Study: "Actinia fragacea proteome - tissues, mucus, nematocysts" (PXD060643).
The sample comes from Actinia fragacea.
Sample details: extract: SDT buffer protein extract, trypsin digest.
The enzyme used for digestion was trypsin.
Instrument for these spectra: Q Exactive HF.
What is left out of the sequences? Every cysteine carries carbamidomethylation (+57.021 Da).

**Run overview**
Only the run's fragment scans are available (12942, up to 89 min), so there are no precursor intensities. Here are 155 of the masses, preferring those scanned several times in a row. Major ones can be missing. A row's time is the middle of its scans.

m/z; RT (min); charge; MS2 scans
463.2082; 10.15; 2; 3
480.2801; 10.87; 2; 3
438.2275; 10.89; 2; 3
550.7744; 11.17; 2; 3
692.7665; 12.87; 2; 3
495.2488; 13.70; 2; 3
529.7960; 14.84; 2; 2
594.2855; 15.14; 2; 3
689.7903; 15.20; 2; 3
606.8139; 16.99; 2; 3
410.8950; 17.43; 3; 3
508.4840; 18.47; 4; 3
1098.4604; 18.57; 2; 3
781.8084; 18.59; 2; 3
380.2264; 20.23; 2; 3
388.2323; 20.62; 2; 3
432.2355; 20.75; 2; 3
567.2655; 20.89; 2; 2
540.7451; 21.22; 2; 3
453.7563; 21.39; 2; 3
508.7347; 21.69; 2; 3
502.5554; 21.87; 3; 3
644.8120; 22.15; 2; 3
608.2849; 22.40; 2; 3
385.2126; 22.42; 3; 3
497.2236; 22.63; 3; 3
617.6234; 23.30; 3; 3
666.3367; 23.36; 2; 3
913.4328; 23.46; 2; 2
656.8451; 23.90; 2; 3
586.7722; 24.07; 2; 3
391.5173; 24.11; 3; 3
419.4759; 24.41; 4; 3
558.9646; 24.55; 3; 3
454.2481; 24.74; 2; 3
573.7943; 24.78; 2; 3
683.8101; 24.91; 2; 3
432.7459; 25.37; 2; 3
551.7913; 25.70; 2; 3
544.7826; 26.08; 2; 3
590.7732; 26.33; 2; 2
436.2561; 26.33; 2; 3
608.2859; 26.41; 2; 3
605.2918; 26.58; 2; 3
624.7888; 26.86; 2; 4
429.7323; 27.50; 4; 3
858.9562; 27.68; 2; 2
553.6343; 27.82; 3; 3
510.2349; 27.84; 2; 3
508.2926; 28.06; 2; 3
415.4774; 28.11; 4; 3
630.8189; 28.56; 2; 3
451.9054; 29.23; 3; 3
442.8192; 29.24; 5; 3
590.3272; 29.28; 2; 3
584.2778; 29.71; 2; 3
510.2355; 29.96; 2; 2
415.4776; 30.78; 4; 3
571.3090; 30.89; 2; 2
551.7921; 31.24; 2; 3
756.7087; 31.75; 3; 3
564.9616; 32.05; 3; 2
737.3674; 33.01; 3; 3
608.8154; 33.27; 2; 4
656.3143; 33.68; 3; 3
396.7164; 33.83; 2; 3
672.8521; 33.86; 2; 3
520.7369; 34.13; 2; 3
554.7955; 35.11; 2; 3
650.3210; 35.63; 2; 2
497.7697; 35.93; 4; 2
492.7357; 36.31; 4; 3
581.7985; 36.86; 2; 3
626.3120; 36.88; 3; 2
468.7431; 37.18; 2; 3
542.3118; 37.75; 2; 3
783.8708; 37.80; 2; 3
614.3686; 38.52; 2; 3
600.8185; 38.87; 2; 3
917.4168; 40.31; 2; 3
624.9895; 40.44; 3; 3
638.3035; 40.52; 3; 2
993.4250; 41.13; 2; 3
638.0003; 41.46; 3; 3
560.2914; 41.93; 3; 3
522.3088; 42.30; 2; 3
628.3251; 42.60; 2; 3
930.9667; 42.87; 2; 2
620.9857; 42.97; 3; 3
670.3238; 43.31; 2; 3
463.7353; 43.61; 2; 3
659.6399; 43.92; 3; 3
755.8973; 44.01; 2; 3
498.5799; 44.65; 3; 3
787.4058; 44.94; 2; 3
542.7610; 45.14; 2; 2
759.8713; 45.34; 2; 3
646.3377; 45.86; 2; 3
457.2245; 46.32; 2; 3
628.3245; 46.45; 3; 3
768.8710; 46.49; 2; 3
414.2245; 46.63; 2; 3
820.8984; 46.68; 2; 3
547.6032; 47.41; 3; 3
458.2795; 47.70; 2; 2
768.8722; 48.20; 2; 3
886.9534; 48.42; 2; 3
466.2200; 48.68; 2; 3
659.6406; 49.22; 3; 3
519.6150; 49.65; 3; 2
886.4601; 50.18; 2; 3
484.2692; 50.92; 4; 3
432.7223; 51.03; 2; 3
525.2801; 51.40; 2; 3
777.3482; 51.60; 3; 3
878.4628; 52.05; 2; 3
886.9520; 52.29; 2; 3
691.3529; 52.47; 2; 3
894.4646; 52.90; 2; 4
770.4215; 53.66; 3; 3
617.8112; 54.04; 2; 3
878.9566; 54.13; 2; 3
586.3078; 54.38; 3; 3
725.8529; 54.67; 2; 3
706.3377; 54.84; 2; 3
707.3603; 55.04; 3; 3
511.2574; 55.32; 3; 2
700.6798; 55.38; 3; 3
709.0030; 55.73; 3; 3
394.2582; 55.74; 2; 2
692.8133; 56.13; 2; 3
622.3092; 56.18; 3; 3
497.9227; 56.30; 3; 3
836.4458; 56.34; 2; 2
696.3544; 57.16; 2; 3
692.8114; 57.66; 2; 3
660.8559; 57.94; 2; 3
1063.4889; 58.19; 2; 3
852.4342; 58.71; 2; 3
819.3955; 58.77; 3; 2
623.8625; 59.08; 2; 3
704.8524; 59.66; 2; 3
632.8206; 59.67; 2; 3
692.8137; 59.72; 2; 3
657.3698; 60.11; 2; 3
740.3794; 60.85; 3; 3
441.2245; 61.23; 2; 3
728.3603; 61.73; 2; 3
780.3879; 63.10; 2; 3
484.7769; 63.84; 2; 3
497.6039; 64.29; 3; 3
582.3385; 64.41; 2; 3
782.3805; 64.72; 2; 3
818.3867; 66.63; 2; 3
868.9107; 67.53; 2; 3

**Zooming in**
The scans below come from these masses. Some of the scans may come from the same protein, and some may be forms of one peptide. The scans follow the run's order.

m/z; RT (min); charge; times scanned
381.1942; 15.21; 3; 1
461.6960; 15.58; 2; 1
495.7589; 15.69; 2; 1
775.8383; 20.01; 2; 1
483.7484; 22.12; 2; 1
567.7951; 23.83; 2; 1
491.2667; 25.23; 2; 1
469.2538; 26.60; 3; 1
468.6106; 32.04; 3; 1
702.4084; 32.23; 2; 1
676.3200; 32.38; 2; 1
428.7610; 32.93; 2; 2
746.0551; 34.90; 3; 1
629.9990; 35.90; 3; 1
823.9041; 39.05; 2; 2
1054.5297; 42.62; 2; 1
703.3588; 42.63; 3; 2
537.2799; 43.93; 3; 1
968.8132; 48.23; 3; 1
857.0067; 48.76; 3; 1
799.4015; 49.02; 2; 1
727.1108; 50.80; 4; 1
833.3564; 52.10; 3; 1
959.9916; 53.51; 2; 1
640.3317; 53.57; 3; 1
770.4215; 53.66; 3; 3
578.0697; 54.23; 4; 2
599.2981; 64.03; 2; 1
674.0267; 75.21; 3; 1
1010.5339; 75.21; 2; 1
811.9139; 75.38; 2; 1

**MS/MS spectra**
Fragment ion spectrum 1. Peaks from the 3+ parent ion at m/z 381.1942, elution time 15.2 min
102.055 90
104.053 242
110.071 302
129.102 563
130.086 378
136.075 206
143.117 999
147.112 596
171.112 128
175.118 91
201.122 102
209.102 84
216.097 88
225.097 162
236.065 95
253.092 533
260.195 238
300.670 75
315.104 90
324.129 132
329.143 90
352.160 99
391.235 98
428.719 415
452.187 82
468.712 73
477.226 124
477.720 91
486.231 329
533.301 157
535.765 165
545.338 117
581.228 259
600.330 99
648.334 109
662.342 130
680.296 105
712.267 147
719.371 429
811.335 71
Explained peaks: imm(E) (102.055); imm(M) (104.053); imm(H) (110.071); y(1)-H2O (129.102); y(1)-NH3 (130.086); a(2) (143.117); y(1) (147.112); b(2) (171.112); int HA (209.102); int DH-CO (225.097); int DH (253.092); y(2) (260.195); int DHA (324.129); int AQE (329.143); int VDH (352.160); y(3) (391.235); y(7)++ (428.719); int DHAQ (452.187); y(8)-H2O++ (477.226); y(8)-NH3++ (477.720); y(8)++ (486.231); y(9)++ (535.765); y(5) (648.334); y(6) (719.371)
Suggested sequence: AVDHAQEMLK, 99%

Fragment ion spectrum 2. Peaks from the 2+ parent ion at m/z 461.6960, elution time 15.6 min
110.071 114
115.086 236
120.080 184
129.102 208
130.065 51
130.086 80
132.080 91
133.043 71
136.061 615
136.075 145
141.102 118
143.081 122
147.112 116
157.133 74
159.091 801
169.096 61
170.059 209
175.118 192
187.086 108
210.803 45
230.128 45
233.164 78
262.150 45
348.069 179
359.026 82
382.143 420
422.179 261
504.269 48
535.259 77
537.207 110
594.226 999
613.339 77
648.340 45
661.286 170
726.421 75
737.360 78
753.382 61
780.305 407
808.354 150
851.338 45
Explained peaks: a(2) (115.086); imm(C(cam)) (133.043); b(2) (143.081); imm(W) (159.091); y(1) (175.118); y(2) (262.150); y(6)-NH3++ (382.143); y(3) (422.179); y(4) (537.207); y(5) (594.226); y(6) (780.305); y(7) (851.338)
Suggested sequence: AAWGDCSR, 99%

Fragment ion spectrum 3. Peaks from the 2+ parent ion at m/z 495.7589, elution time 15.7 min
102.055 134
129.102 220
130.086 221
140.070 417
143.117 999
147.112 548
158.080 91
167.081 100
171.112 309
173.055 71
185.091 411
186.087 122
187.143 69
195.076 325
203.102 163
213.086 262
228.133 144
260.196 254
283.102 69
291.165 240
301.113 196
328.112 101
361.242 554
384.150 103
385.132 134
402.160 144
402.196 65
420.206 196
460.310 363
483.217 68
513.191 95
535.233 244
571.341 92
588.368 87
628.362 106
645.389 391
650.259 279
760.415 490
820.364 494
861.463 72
Explained peaks: a(1) (102.055); y(1)-H2O (129.102); y(1)-NH3 (130.086); y(1) (147.112); int DG (173.055); int GQ (186.087); a(2) (203.102); b(2)-H2O (213.086); int QV (228.133); y(2) (260.196); int DGQ (301.113); b(3)-H2O (328.112); y(3) (361.242); b(4)-H2O (385.132); int TDGQ (402.160); y(4) (460.310); b(5)-H2O (513.191); y(5)-NH3 (571.341); y(5) (588.368); y(6)-NH3 (628.362); y(6) (645.389); y(7) (760.415); y(8) (861.463)
Suggested sequence: ETDGQVTLK, 99%

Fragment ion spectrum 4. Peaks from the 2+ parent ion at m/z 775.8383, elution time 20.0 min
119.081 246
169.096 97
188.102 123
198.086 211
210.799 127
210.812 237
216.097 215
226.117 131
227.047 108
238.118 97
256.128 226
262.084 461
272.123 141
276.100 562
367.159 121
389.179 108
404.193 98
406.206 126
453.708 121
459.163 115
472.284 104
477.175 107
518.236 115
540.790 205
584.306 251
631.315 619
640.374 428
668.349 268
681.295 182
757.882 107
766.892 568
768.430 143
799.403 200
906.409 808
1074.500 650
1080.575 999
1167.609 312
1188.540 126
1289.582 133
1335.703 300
Explained peaks: b(2) (262.084); y(2) (276.100); int PQY (389.179); y(3) (404.193); int YGGK (406.206); y(8)++ (453.708); b(4)-H2O (459.163); b(4) (477.175); y(5) (518.236); int PQYGGK (631.315); y(6) (681.295); y(8) (906.409); y(10) (1074.500); y(11) (1188.540); y(12) (1289.582)
Suggested sequence: TCTNPAPQYGGKPC, 99%

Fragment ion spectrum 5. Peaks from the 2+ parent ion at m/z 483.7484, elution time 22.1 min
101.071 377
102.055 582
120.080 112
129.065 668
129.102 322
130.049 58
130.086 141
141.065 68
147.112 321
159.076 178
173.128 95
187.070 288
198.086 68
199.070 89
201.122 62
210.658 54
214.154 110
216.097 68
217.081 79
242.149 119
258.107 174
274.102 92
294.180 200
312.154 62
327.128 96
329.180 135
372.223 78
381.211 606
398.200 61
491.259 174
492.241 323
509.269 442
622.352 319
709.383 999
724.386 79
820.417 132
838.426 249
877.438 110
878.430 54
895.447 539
Explained peaks: a(2) (101.071); imm(E) (102.055); imm(F) (120.080); b(2) (129.065); y(1)-H2O (129.102); y(1)-NH3 (130.086); y(1) (147.112); int GE-CO (159.076); int SI-CO (173.128); int GE (187.070); int QS-H2O (198.086); int ES-H2O (199.070); int SI (201.122); int IQ-CO (214.154); int QS (216.097); int ES (217.081); int IQ (242.149); b(3) (258.107); int GES (274.102); y(2) (294.180); b(4)-H2O (327.128); int SIQ (329.180); y(3) (381.211); y(4)-H2O (491.259); y(4)-NH3 (492.241); y(4) (509.269); y(5) (622.352); y(6) (709.383); y(7)-H2O (820.417); y(7) (838.426); y(8)-H2O (877.438); y(8) (895.447)
Suggested sequence: AGESIQSFK, 99%

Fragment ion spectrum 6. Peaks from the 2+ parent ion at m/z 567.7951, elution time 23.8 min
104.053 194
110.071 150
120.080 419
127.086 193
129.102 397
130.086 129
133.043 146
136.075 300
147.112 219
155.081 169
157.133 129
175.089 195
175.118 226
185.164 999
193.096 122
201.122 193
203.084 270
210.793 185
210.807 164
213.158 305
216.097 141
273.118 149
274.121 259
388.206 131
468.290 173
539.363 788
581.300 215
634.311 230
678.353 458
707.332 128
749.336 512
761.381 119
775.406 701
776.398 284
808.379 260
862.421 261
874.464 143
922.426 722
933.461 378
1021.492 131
Explained peaks: y(1)-H2O (129.102); y(1)-NH3 (130.086); imm(C(cam)) (133.043); y(1) (147.112); a(2) (185.164); y(2)-NH3 (201.122); b(2) (213.158); y(6) (707.332); y(7) (808.379); y(8) (922.426); y(9) (1021.492)
Suggested sequence: IVNTCDLTAK, 99%

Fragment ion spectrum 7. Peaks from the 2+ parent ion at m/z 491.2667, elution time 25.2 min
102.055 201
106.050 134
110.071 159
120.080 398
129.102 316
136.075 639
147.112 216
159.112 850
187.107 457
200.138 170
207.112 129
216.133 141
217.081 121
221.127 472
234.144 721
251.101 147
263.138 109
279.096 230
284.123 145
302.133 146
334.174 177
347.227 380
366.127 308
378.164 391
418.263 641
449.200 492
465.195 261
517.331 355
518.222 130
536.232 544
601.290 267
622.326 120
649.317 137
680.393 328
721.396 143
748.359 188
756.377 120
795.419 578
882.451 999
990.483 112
Explained peaks: y(1)-H2O (129.102); imm(Y) (136.075); y(1) (147.112); a(2) (159.112); b(2) (187.107); y(2)-H2O (216.133); y(2) (234.144); int DY-CO (251.101); int YV (263.138); int DY (279.096); b(3)-H2O (284.123); b(3) (302.133); int YVA (334.174); y(3) (347.227); int SDY (366.127); int DYV (378.164); y(4) (418.263); int DYVA (449.200); b(4) (465.195); y(5) (517.331); y(6) (680.393); y(7) (795.419); y(8) (882.451)
Suggested sequence: VSDYVAISK, 99%

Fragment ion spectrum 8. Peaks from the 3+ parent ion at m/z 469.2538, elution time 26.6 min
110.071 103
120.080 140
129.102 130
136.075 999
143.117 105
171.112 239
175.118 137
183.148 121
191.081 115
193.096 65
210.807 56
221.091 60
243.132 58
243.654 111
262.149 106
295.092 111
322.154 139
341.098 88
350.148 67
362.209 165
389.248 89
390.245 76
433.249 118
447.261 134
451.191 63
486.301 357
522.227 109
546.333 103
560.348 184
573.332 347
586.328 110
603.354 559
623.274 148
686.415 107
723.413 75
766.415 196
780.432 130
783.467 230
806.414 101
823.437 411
Explained peaks: nothing assigned
Suggested sequence: none found

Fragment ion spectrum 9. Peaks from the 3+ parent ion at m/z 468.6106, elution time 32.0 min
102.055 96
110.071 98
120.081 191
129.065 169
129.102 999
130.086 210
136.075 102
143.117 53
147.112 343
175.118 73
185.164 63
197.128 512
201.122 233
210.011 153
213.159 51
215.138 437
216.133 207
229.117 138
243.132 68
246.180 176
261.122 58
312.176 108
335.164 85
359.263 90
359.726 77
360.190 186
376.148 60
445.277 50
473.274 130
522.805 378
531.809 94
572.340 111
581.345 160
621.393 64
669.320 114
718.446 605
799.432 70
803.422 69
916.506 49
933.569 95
Explained peaks: a(1) (102.055); y(1)-H2O (129.102); y(1)-NH3 (130.086); imm(Y) (136.075); y(1) (147.112); int IV-CO (185.164); int VE-CO (201.122); int IV (213.159); a(2) (215.138); int SK (216.133); int VE (229.117); b(2) (243.132); y(2) (246.180); int PY (261.122); y(3) (359.263); y(6)++ (359.726); int PYV (360.190); int PYVI (473.274); y(9)-H2O++ (522.805); y(9)++ (531.809); y(10)-H2O++ (572.340); y(10)++ (581.345); y(5) (621.393); y(6) (718.446); y(8) (933.569)
Suggested sequence: EIVESKPYVIVK, 99%

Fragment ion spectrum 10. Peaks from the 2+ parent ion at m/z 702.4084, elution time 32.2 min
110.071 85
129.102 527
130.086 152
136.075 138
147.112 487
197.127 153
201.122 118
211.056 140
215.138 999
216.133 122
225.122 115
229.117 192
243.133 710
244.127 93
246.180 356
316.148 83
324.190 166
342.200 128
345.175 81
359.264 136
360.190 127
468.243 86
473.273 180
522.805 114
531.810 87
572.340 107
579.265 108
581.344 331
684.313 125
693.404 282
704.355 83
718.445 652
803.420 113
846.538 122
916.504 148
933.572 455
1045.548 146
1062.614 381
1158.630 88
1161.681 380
The same neutral mass as scan 9, in a different charge state and at about the same time. Recurring here: that scan's b(2), y(1), y(2), y(3), y(6), y(8), y(9)++ and y(10)++.
Explained peaks: y(1)-H2O (129.102); y(1)-NH3 (130.086); imm(Y) (136.075); y(1) (147.112); int VE-CO (201.122); a(2) (215.138); int SK (216.133); b(2)-H2O (225.122); int VE (229.117); b(2) (243.133); y(2) (246.180); int VES (316.148); b(3)-H2O (324.190); b(3) (342.200); int ESK (345.175); y(3) (359.264); int PYV (360.190); int PYVI (473.273); y(9)-H2O++ (522.805); y(9)++ (531.810); y(10)-H2O++ (572.340); y(10)++ (581.344); precursor-H2O++ (693.404); y(6) (718.445); y(7) (846.538); y(8) (933.572); b(9) (1045.548); y(9) (1062.614); b(10) (1158.630); y(10) (1161.681)
Suggested sequence: EIVESKPYVIVK, 99%

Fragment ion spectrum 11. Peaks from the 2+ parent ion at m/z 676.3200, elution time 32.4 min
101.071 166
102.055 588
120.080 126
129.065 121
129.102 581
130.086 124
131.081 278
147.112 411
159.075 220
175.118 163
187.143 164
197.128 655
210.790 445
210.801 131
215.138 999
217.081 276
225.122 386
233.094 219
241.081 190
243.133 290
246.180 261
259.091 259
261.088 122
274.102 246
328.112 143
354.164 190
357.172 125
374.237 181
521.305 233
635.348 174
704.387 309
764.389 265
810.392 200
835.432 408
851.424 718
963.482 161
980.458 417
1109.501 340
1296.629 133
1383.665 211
Explained peaks: imm(Q) (101.071); a(1) (102.055); imm(F) (120.080); y(1)-H2O (129.102); y(1)-NH3 (130.086); y(1) (147.112); a(2) (215.138); int ES (217.081); b(2)-H2O (225.122); int EE-H2O (241.081); b(2) (243.133); y(2) (246.180); int EE (259.091); b(3)-H2O (354.164); y(3) (374.237); y(4) (521.305); y(5) (635.348); y(6) (764.389); y(7) (851.424); y(8) (980.458); y(9) (1109.501)
Suggested sequence: ELEESENFQVK, 99%

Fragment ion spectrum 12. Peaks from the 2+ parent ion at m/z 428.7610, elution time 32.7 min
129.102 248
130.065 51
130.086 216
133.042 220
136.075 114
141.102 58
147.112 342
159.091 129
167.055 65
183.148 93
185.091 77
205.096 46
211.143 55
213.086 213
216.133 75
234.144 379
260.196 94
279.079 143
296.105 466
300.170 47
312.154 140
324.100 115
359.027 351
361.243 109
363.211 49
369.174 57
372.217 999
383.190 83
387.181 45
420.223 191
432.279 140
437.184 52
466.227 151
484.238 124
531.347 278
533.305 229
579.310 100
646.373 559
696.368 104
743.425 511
Explained peaks: y(1)-H2O (129.102); y(1)-NH3 (130.086); y(1) (147.112); a(2) (183.148); int PD-CO (185.091); b(2) (211.143); int PD (213.086); y(2) (260.196); int PDV (312.154); y(3) (361.243); y(7)-H2O++ (363.211); y(7)++ (372.217); int PDVA (383.190); y(4) (432.279); int PDVAT (484.238); y(5) (531.347); b(6)-H2O (579.310); y(6) (646.373); y(7) (743.425)
Suggested sequence: LPDVATIK, 99%

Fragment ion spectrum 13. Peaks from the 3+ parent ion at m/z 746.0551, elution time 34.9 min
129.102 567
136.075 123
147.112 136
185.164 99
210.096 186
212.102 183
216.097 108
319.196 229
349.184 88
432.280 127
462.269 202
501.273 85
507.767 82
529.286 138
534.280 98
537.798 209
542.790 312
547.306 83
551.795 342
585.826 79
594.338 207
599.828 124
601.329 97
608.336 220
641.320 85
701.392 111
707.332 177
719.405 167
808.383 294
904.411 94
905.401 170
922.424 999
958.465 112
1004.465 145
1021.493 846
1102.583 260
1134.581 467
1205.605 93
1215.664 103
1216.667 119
Relative to scan 6, this peptide measures about 1101.57 Da heavier. The peaks in common include scan 6's y(1), y(6), y(7), y(8) and y(9).
Explained peaks: y(1)-H2O (129.102); imm(Y) (136.075); y(1) (147.112); int PN (212.102); int NT (216.097); y(3) (319.196); b(3) (349.184); y(4) (432.280); b(4) (462.269); b(9)-NH3++ (507.767); b(10)-H2O++ (542.790); y(5) (547.306); b(10)++ (551.795); b(11)-NH3++ (599.828); b(11)++ (608.336); b(6)-H2O (701.392); y(6) (707.332); b(6) (719.405); y(7) (808.383); y(8)-H2O (904.411); y(8)-NH3 (905.401); y(8) (922.424); y(9)-NH3 (1004.465); y(9) (1021.493); b(10) (1102.583); y(10) (1134.581); y(11) (1205.605); b(11) (1215.664); b(11) isotope (1216.667)
Suggested sequence: KGYLKEPNTAIVNTCDLTAK, 90%

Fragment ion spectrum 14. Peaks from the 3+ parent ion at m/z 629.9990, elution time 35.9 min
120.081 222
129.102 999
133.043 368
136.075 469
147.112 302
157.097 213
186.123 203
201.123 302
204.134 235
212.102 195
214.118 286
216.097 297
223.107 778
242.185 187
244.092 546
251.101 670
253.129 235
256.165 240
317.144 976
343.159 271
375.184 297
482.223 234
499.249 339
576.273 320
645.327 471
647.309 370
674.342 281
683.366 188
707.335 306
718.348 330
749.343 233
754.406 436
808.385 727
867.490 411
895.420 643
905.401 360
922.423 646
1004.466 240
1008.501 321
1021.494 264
Against scan 13, the neutral mass is about 348.17 Da lighter. Recurring here: that scan's y(1), y(6), y(7), y(8) and y(9). Shifted by that mass: that scan's b(10) to 754.406 (b(7) here), b(11) to 867.490 (b(8) here).
Explained peaks: y(1)-H2O (129.102); imm(C(cam)) (133.043); y(1) (147.112); y(2)-NH3 (201.123); b(2) (242.185); y(12)-NH3++ (645.327); b(6) (683.366); y(6) (707.335); b(7) (754.406); y(7) (808.385); b(8) (867.490); y(8)-NH3 (905.401); y(8) (922.423); y(9)-NH3 (1004.466); y(9) (1021.494)
Suggested sequence: LKEPNTAIVNTCDLTAK, 99%

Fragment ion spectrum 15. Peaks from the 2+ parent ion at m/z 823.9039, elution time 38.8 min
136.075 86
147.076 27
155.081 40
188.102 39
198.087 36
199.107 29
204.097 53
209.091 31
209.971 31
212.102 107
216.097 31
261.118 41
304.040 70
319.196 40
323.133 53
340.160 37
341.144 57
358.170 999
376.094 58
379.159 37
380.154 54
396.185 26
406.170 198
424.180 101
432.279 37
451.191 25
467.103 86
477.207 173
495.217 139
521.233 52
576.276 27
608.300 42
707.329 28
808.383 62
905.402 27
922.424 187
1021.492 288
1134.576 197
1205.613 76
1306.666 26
Compared with scan 14, the neutral mass is about 241.18 Da lighter. Recurring here: that scan's y(6), y(7), y(8) and y(9).
Explained peaks: a(2) (199.107); b(2)-H2O (209.091); y(3) (319.196); b(3)-H2O (323.133); b(3) (341.144); y(7)-NH3++ (396.185); b(4)-H2O (424.180); y(4) (432.279); b(5)-H2O (495.217); b(6)-H2O (608.300); y(6) (707.329); y(7) (808.383); y(8)-NH3 (905.402); y(8) (922.424); y(9) (1021.492); y(10) (1134.576); y(11) (1205.613); y(12) (1306.666)
Suggested sequence: EPNTAIVNTCDLTAK, 99%

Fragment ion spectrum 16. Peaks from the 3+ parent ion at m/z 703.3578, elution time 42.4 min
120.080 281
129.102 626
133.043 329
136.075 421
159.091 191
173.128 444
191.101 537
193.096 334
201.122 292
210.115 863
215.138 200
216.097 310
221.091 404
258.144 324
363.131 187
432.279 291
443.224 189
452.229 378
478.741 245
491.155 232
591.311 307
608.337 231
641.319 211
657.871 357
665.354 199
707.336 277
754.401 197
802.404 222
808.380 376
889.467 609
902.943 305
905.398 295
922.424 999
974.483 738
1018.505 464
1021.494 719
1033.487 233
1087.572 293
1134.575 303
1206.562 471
Against scan 13, the neutral mass is about 128.09 Da lighter. The peaks in common include scan 13's y(4), y(6), y(7), y(8), y(9) and y(10). Moved by the same mass: that scan's b(3) to 221.091 (b(2) here), b(6) to 591.311 (b(5) here), b(10) to 974.483 (b(9) here), b(11) to 1087.572 (b(10) here).
Explained peaks: y(1)-H2O (129.102); imm(C(cam)) (133.043); imm(Y) (136.075); a(2) (193.096); y(2)-NH3 (201.122); int LT (215.138); int NT (216.097); b(2) (221.091); int KE (258.144); y(4) (432.279); b(8)-H2O++ (443.224); b(8)++ (452.229); b(9)-H2O++ (478.741); int NTCD (491.155); b(5) (591.311); y(6) (707.336); b(7) (802.404); y(7) (808.380); y(8)-NH3 (905.398); y(8) (922.424); b(9) (974.483); y(9) (1021.494); b(10) (1087.572); y(10) (1134.575)
Suggested sequence: GYLKEPNTAIVNTCDLTAK, 90%

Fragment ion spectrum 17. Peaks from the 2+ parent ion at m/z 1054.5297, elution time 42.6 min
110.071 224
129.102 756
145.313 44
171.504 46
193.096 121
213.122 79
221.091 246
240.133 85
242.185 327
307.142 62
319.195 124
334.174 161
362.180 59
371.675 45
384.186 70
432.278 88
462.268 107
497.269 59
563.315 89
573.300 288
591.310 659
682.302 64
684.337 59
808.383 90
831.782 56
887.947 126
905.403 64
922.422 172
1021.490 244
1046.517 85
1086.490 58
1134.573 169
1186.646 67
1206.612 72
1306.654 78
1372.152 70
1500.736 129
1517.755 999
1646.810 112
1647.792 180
Same neutral mass as scan 16, at another charge and at about the same time. Shared peaks include that scan's b(2), b(5), y(4), y(7), y(8), y(9) and y(10).
Explained peaks: y(1)-H2O (129.102); a(2) (193.096); b(2) (221.091); int LK (242.185); y(3) (319.195); b(3) (334.174); int PNTA (384.186); y(4) (432.278); b(4) (462.268); int PNTAI (497.269); a(5) (563.315); b(5)-H2O (573.300); b(5) (591.310); y(7) (808.383); y(16)++ (887.947); y(8)-NH3 (905.403); y(8) (922.422); y(9) (1021.490); y(10) (1134.573); b(11) (1186.646); y(12) (1306.654); y(14)-NH3 (1500.736); y(14) (1517.755)
Suggested sequence: GYLKEPNTAIVNTCDLTAK, 90%

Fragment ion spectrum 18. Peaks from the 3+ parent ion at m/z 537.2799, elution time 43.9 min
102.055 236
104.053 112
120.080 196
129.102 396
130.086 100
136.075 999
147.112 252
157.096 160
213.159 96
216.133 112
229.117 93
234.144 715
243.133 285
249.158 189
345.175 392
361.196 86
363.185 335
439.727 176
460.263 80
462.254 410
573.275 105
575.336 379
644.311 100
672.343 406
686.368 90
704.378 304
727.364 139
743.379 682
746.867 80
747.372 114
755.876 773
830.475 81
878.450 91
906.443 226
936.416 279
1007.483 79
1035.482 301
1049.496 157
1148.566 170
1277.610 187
Explained peaks: imm(E) (102.055); imm(F) (120.080); a(2) (129.102); y(1)-NH3 (130.086); imm(Y) (136.075); y(1) (147.112); b(2) (157.096); int IV (213.159); y(2)-H2O (216.133); int VE (229.117); y(2) (234.144); int EI (243.133); y(3)-H2O (345.175); int GFR (361.196); y(3) (363.185); b(4) (460.263); y(4) (462.254); y(5) (575.336); b(6) (672.343); y(6)-H2O (686.368); y(6) (704.378); y(12)++ (727.364); b(7) (743.379); y(13)-H2O++ (746.867); y(13)-H2O++ isotope (747.372); y(13)++ (755.876); a(8) (878.450); b(8) (906.443); a(9) (1007.483); b(9) (1035.482); b(10) (1148.566)
Suggested sequence: VGFRPDAYEIVESK, 99%

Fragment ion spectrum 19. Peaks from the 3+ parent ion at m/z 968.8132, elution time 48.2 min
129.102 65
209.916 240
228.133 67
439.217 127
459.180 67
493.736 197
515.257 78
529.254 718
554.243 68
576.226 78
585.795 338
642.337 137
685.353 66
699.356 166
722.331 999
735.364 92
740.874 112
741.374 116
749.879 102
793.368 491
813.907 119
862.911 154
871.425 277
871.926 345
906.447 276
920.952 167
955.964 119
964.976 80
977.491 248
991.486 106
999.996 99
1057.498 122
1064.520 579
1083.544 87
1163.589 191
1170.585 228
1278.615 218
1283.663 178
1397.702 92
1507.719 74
Explained peaks: y(1)-H2O (129.102); int LN (228.133); y(3) (439.217); int NTQD (459.180); b(9)++ (493.736); b(10)++ (529.254); y(4) (554.243); int PADYE (576.226); b(11)++ (585.795); b(12)++ (642.337); b(13)++ (699.356); y(6) (722.331); b(7) (735.364); b(14)-H2O++ (740.874); b(14)-NH3++ (741.374); b(14)++ (749.879); y(7) (793.368); b(15)++ (813.907); b(16)-NH3++ (862.911); b(16)++ (871.425); b(16)++ isotope (871.926); y(8) (906.447); b(17)++ (920.952); b(18)-NH3++ (955.964); y(9) (977.491); b(19)-NH3++ (991.486); b(19)++ (999.996); b(10) (1057.498); y(10) (1064.520); b(21)-NH3++ (1083.544); y(11) (1163.589); b(11) (1170.585); y(12) (1278.615); b(12) (1283.663); b(13) (1397.702); y(14) (1507.719)
Suggested sequence: KGATTFEHNAILNTQDVSAIAPADYEK, 99%

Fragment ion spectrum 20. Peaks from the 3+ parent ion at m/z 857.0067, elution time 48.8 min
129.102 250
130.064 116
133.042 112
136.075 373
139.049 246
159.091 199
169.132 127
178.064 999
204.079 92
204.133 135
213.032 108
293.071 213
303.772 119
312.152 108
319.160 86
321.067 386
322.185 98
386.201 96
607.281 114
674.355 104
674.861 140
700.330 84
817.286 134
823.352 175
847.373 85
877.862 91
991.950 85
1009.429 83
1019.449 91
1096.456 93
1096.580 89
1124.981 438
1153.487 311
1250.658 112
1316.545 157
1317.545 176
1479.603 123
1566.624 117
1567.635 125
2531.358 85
Explained peaks: y(1)-H2O (129.102); a(1) (133.042); imm(Y) (136.075); imm(W) (159.091); y(2) (204.133); a(2) (293.071); int PVD (312.152); y(3) (319.160); b(2) (321.067); y(5) (607.281); b(7) (817.286); y(7) (823.352); y(8) (1009.429); y(9) (1096.456); y(19)++ (1124.981); y(10) (1153.487); y(11) (1316.545); y(11) isotope (1317.545); y(12) (1479.603); y(13) (1566.624); y(13) isotope (1567.635)
Suggested sequence: CCPVDGQWSYYGSWSECKDGK, 90%

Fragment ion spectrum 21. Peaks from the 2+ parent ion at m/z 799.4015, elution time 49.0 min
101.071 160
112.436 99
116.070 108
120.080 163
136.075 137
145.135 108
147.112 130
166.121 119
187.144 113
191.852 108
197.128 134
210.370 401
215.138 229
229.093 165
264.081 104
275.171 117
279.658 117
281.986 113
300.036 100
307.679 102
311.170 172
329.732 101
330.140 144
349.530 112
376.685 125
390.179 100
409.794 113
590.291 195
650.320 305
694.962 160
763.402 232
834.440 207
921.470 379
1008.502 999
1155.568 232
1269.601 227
Explained peaks: imm(Q) (101.071); imm(F) (120.080); y(1) (147.112); a(2) (187.144); b(2)-H2O (197.128); b(2) (215.138); int NN (229.093); y(2) (275.171); b(3)-H2O (311.170); int TNN (330.140); b(5) (590.291); y(5) (650.320); y(6) (763.402); y(7) (834.440); y(8) (921.470); y(9) (1008.502); y(10) (1155.568); y(11) (1269.601)
Suggested sequence: LTNNFSSALNNFQK, 99%

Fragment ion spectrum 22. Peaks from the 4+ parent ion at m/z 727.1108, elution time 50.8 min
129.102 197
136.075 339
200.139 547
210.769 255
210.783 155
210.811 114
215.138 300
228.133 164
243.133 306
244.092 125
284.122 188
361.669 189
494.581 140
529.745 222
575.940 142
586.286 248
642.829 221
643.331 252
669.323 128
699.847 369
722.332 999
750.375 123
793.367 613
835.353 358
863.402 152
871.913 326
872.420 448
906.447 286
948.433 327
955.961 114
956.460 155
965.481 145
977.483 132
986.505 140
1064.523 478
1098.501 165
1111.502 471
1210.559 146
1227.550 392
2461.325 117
Relative to scan 19, the neutral mass is about 1.00 Da heavier. Recurring here: that scan's y(6), y(7), y(8), y(9) and y(10). Moved by the same mass, divided by the ion's charge: scan 19's b(10)++ to 529.745, b(11)++ to 586.286, b(12)++ to 642.829, b(13)++ to 699.847, b(14)++ to 750.375.
Explained peaks: y(1)-H2O (129.102); imm(Y) (136.075); int LN-CO (200.139); int LN (228.133); int QD (244.092); int PAD (284.122); y(6)++ (361.669); b(10)++ (529.745); b(11)++ (586.286); b(12)++ (642.829); b(12)++ isotope (643.331); b(13)++ (699.847); y(6) (722.332); b(14)++ (750.375); y(7) (793.367); b(16)-NH3++ (863.402); b(16)++ (871.913); b(8) (872.420); y(8) (906.447); b(18)-H2O++ (955.961); b(18)-NH3++ (956.460); y(9) (977.483); y(10) (1064.523)
Suggested sequence: KGATTFEHN(deam)AILNTQDVSAIAPADYEK, 85%

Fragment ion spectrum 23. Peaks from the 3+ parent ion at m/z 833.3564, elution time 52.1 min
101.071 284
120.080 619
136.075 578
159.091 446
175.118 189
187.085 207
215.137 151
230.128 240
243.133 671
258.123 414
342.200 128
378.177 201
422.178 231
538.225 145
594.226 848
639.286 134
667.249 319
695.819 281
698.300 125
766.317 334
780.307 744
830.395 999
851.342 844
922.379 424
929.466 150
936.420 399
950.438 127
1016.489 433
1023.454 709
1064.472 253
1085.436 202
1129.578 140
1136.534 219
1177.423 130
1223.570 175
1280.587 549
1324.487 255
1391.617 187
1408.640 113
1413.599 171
Against scan 2, the neutral mass is about 1575.67 Da heavier. Shared peaks include that scan's y(1), y(3), y(5), y(6) and y(7).
Explained peaks: imm(F) (120.080); imm(Y) (136.075); imm(W) (159.091); y(1) (175.118); int LE-CO (215.137); int AW-CO (230.128); int LE (243.133); int AW (258.123); b(3) (342.200); y(3) (422.178); y(5) (594.226); b(5) (639.286); b(13)-H2O++ (698.300); y(6) (780.307); y(7) (851.342); y(8) (922.379); b(8) (950.438); b(10) (1064.472); y(9) (1085.436); b(13) (1413.599)
Suggested sequence: VLEHCPVDGGFSDYAAWGDCSR, 99%

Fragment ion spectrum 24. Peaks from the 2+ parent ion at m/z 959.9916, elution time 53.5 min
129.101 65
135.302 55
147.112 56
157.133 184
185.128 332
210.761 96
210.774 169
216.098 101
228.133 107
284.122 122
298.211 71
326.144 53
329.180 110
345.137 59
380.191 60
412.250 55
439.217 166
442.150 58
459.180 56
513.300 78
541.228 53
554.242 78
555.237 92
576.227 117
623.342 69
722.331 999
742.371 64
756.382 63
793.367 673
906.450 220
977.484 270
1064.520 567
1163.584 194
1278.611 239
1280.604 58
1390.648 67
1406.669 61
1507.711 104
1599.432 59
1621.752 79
Relative to scan 19, the neutral mass is about 985.45 Da lighter. Shared peaks include scan 19's y(6), y(7), y(8), y(9), y(10), y(11), y(12) and y(14). Shifted by that mass: scan 19's b(12) to 298.211 (b(3) here), b(13) to 412.250 (b(4) here).
Explained peaks: y(1)-H2O (129.101); y(1) (147.112); a(2) (157.133); b(2) (185.128); int NT (216.098); int LN (228.133); int PAD (284.122); b(3) (298.211); int LNT (329.180); int TQD (345.137); b(4) (412.250); y(3) (439.217); int NTQD (459.180); b(5) (513.300); y(4) (554.242); int PADYE (576.227); b(6)-H2O (623.342); y(6) (722.331); b(7) (756.382); y(7) (793.367); y(8) (906.450); y(9) (977.484); y(10) (1064.520); y(11) (1163.584); y(12) (1278.611); y(13) (1406.669); y(14) (1507.711); y(15) (1621.752)
Suggested sequence: AILNTQDVSAIAPADYEK, 99%

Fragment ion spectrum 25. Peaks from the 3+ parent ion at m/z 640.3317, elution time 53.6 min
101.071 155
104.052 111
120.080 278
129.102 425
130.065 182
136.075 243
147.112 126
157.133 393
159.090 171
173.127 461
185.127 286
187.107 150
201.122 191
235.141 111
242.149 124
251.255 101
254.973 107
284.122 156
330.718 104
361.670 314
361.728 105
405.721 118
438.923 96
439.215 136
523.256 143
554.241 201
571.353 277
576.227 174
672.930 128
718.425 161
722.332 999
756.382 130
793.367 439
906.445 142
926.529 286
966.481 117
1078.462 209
Same neutral mass as scan 24, at another charge and at about the same time. Shared peaks include that scan's b(2), b(7), y(1), y(3), y(4), y(6), y(7) and y(8).
Explained peaks: imm(Q) (101.071); y(1)-H2O (129.102); y(2)-NH3++ (130.065); imm(Y) (136.075); y(1) (147.112); a(2) (157.133); b(2) (185.127); int VS (187.107); int PAD (284.122); y(6)++ (361.670); y(3) (439.215); y(4) (554.241); int PADYE (576.227); y(6) (722.332); b(7) (756.382); y(7) (793.367); y(8) (906.445)
Suggested sequence: AILNTQDVSAIAPADYEK, 90%

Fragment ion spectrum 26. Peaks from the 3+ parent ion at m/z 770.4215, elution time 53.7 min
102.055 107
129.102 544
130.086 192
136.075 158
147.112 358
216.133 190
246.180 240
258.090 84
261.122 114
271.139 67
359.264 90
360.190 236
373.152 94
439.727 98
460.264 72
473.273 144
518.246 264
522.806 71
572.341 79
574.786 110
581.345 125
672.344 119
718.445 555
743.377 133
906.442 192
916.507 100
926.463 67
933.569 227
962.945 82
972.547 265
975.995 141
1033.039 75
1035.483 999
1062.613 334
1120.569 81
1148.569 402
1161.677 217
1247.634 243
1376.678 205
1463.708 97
Against scan 18, the neutral mass is about 699.42 Da heavier. The peaks in common include scan 18's b(4), b(6), b(7), b(8), b(9), b(10) and y(1). Moved by the same mass: that scan's y(2) to 933.569 (y(8) here), y(3) to 1062.613 (y(9) here), y(4) to 1161.677 (y(10) here).
Explained peaks: imm(E) (102.055); a(2) (129.102); y(1)-NH3 (130.086); imm(Y) (136.075); y(1) (147.112); int SK (216.133); y(2) (246.180); int PY (261.122); y(3) (359.264); int PYV (360.190); b(4) (460.264); int PYVI (473.273); b(9)++ (518.246); y(9)-H2O++ (522.806); y(10)-H2O++ (572.341); b(10)++ (574.786); y(10)++ (581.345); b(6) (672.344); y(6) (718.445); b(7) (743.377); b(8) (906.442); b(16)++ (926.463); y(8) (933.569); b(17)++ (975.995); b(9) (1035.483); y(9) (1062.613); a(10) (1120.569); b(10) (1148.569); y(10) (1161.677); b(11) (1247.634); b(12) (1376.678); b(13) (1463.708)
Suggested sequence: VGFRPDAYEIVESKPYVIVK, 99%

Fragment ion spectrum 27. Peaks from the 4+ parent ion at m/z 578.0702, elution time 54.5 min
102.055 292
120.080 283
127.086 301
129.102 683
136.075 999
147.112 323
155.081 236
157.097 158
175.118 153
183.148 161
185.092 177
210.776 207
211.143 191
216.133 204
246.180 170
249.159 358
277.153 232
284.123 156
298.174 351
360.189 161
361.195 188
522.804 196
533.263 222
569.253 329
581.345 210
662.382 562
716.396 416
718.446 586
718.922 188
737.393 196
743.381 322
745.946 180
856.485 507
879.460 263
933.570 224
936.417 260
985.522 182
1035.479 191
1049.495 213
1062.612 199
The same neutral mass as scan 26, in a different charge state. Shared peaks include that scan's b(7), b(9), y(1), y(2), y(6), y(8), y(9) and y(10)++.
Explained peaks: imm(E) (102.055); imm(F) (120.080); a(2) (129.102); imm(Y) (136.075); y(1) (147.112); b(2) (157.097); int SK (216.133); y(2) (246.180); int PDA (284.123); int PYV (360.189); int GFR (361.195); y(9)-H2O++ (522.804); y(10)++ (581.345); y(6) (718.446); y(19)+++ (737.393); b(7) (743.381); y(8) (933.570); b(9) (1035.479); y(9) (1062.612)
Suggested sequence: VGFRPDAYEIVESKPYVIVK, 99%

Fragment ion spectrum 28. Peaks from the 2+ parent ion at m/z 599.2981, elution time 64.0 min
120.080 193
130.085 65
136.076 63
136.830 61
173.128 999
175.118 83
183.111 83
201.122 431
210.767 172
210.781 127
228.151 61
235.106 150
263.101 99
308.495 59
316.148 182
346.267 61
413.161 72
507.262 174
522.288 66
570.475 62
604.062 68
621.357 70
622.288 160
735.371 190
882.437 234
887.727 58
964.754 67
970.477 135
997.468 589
Explained peaks: imm(F) (120.080); a(2) (173.128); y(1) (175.118); b(2)-H2O (183.111); b(2) (201.122); int DF-CO (235.106); int DF (263.101); b(3) (316.148); y(4) (507.262); y(5) (622.288); y(6) (735.371); y(7) (882.437); y(8) (997.468)
Suggested sequence: SIDFLDNAFR, 99%

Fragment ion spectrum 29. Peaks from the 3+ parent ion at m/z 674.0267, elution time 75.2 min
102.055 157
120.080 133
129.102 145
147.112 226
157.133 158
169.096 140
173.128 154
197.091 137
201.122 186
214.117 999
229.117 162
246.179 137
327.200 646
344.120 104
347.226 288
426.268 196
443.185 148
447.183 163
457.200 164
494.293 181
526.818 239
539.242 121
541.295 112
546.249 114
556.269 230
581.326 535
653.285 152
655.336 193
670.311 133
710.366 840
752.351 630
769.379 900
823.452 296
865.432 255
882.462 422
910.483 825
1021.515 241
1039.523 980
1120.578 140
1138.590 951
Explained peaks: imm(E) (102.055); imm(F) (120.080); y(1)-H2O (129.102); y(1) (147.112); int SL-CO (173.128); b(2)-NH3 (197.091); int SL (201.122); b(2) (214.117); int VE (229.117); y(2) (246.179); b(3) (327.200); int DNN (344.120); y(3) (347.226); b(4) (426.268); int VDNN (443.185); int DNNI (457.200); y(4) (494.293); b(5) (541.295); y(5) (581.326); b(6) (655.336); y(6) (710.366); b(7)-NH3 (752.351); b(7) (769.379); y(7) (823.452); b(8)-NH3 (865.432); b(8) (882.462); y(8) (910.483); y(9)-H2O (1021.515); y(9) (1039.523); y(10)-H2O (1120.578); y(10) (1138.590)
Suggested sequence: VNIVDNNIVESLESFTVK, 99%

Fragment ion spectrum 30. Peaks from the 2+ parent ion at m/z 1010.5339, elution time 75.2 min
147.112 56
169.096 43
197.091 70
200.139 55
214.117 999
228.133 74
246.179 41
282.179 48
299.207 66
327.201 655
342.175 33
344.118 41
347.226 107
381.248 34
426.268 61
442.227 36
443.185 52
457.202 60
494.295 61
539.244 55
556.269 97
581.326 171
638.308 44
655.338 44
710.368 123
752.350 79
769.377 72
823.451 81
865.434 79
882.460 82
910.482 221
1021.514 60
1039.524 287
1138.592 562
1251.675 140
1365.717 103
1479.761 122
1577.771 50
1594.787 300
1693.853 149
The same neutral mass as scan 29, in a different charge state and at about the same time. The peaks in common include that scan's y(3), y(4), y(5), y(6), y(7), y(8), y(9) and y(10).
Explained peaks: y(1) (147.112); b(2)-NH3 (197.091); int NI-CO (200.139); b(2) (214.117); int NI (228.133); y(2) (246.179); a(3) (299.207); b(3) (327.201); int NNI (342.175); int DNN (344.118); y(3) (347.226); b(4) (426.268); int NIVD (442.227); int VDNN (443.185); int DNNI (457.202); y(4) (494.295); y(5) (581.326); b(6)-NH3 (638.308); b(6) (655.338); y(6) (710.368); b(7)-NH3 (752.350); b(7) (769.377); y(7) (823.451); b(8)-NH3 (865.434); b(8) (882.460); y(8) (910.482); y(9)-H2O (1021.514); y(9) (1039.524); y(10) (1138.592); y(11) (1251.675); y(12) (1365.717); y(13) (1479.761); y(14)-NH3 (1577.771); y(14) (1594.787); y(15) (1693.853)
Suggested sequence: VNIVDNNIVESLESFTVK, 99%

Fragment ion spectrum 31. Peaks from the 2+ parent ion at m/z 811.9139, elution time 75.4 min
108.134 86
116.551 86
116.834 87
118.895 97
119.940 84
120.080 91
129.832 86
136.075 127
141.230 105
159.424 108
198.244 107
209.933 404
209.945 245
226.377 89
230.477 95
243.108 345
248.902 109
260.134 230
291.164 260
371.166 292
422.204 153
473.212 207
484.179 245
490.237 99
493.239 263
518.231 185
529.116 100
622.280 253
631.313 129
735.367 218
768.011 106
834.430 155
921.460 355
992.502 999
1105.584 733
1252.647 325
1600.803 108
Explained peaks: nothing assigned
Suggested sequence: no peptide assigned

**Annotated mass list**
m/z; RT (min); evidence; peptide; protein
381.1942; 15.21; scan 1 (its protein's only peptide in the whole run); AVDHAQEMLK; Tetraspanin (A0A6P8IWL4) (rests on one peptide)
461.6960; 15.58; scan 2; AAWGDCSR; Uncharacterized protein LOC116303960 (A0A6P8IT64)
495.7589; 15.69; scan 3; ETDGQVTLK; Uncharacterized protein LOC116303960 (A0A6P8IT64)
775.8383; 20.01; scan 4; TCTNPAPQYGGKPC; Uncharacterized protein LOC116303960 (A0A6P8IT64)
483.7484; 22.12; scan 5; AGESIQSFK; Uncharacterized protein LOC116303960 (A0A6P8IT64)
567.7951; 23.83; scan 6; IVNTCDLTAK; Uncharacterized protein LOC116303960 (A0A6P8IT64)
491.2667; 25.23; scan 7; VSDYVAISK; Uncharacterized protein LOC116303960 (A0A6P8IT64)
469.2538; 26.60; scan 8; unknown; -
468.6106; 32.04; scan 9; EIVESKPYVIVK; Uncharacterized protein LOC116303960 (A0A6P8IT64)
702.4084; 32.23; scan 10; EIVESKPYVIVK; Uncharacterized protein LOC116303960 (A0A6P8IT64)
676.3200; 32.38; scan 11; ELEESENFQVK; Uncharacterized protein LOC116303960 (A0A6P8IT64)
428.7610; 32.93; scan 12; LPDVATIK; Uncharacterized protein LOC116303960 (A0A6P8IT64)
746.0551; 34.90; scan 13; KGYLKEPNTAIVNTCDLTAK; Uncharacterized protein LOC116303960 (A0A6P8IT64)
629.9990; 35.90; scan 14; LKEPNTAIVNTCDLTAK; Uncharacterized protein LOC116303960 (A0A6P8IT64)
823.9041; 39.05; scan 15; EPNTAIVNTCDLTAK; Uncharacterized protein LOC116303960 (A0A6P8IT64)
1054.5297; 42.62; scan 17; GYLKEPNTAIVNTCDLTAK; Uncharacterized protein LOC116303960 (A0A6P8IT64)
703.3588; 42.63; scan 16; GYLKEPNTAIVNTCDLTAK; Uncharacterized protein LOC116303960 (A0A6P8IT64)
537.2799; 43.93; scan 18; VGFRPDAYEIVESK; Uncharacterized protein LOC116303960 (A0A6P8IT64)
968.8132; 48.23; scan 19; KGATTFEHNAILNTQDVSAIAPADYEK; Uncharacterized protein LOC116303960 (A0A6P8IT64)
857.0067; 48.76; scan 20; CCPVDGQWSYYGSWSECKDGK; Uncharacterized protein LOC116303960 (A0A6P8IT64)
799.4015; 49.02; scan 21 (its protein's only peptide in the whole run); LTNNFSSALNNFQK; Syntaxin-7 (A0A6P8HSN2) (rests on one peptide)
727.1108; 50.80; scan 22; KGATTFEHN(deam)AILNTQDVSAIAPADYEK; Uncharacterized protein LOC116303960 (A0A6P8IT64)
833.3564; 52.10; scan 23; VLEHCPVDGGFSDYAAWGDCSR; Uncharacterized protein LOC116303960 (A0A6P8IT64)
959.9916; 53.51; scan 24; AILNTQDVSAIAPADYEK; Uncharacterized protein LOC116303960 (A0A6P8IT64)
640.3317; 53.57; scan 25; AILNTQDVSAIAPADYEK; Uncharacterized protein LOC116303960 (A0A6P8IT64)
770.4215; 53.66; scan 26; VGFRPDAYEIVESKPYVIVK; Uncharacterized protein LOC116303960 (A0A6P8IT64)
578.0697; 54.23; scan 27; VGFRPDAYEIVESKPYVIVK; Uncharacterized protein LOC116303960 (A0A6P8IT64)
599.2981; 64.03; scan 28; SIDFLDNAFR; N-acetylglucosamine-6-sulfatase-like (A0A6P8H2R4)
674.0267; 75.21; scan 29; VNIVDNNIVESLESFTVK; Uncharacterized protein LOC116303960 (A0A6P8IT64)
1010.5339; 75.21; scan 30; VNIVDNNIVESLESFTVK; Uncharacterized protein LOC116303960 (A0A6P8IT64)
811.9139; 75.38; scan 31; unknown; -

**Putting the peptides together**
- Scans 2, 3, 4, 5, 6, 7, 9, 10, 11, 12, 13, 14, 15, 16, 17, 18, 19, 20, 22, 23, 24, 25, 26, 27, 29 and 30: 20 peptides of Uncharacterized protein LOC116303960 (LOC116303960, A0A6P8IT64, Actinia tenebrosa). These scans cover residues 333-341, 590-600, 639-647, 651-670, 740-759, 799-825, 837-844, 875-901, 1012-1033, 1045-1058 and 1072-1092 of its 1577 residues.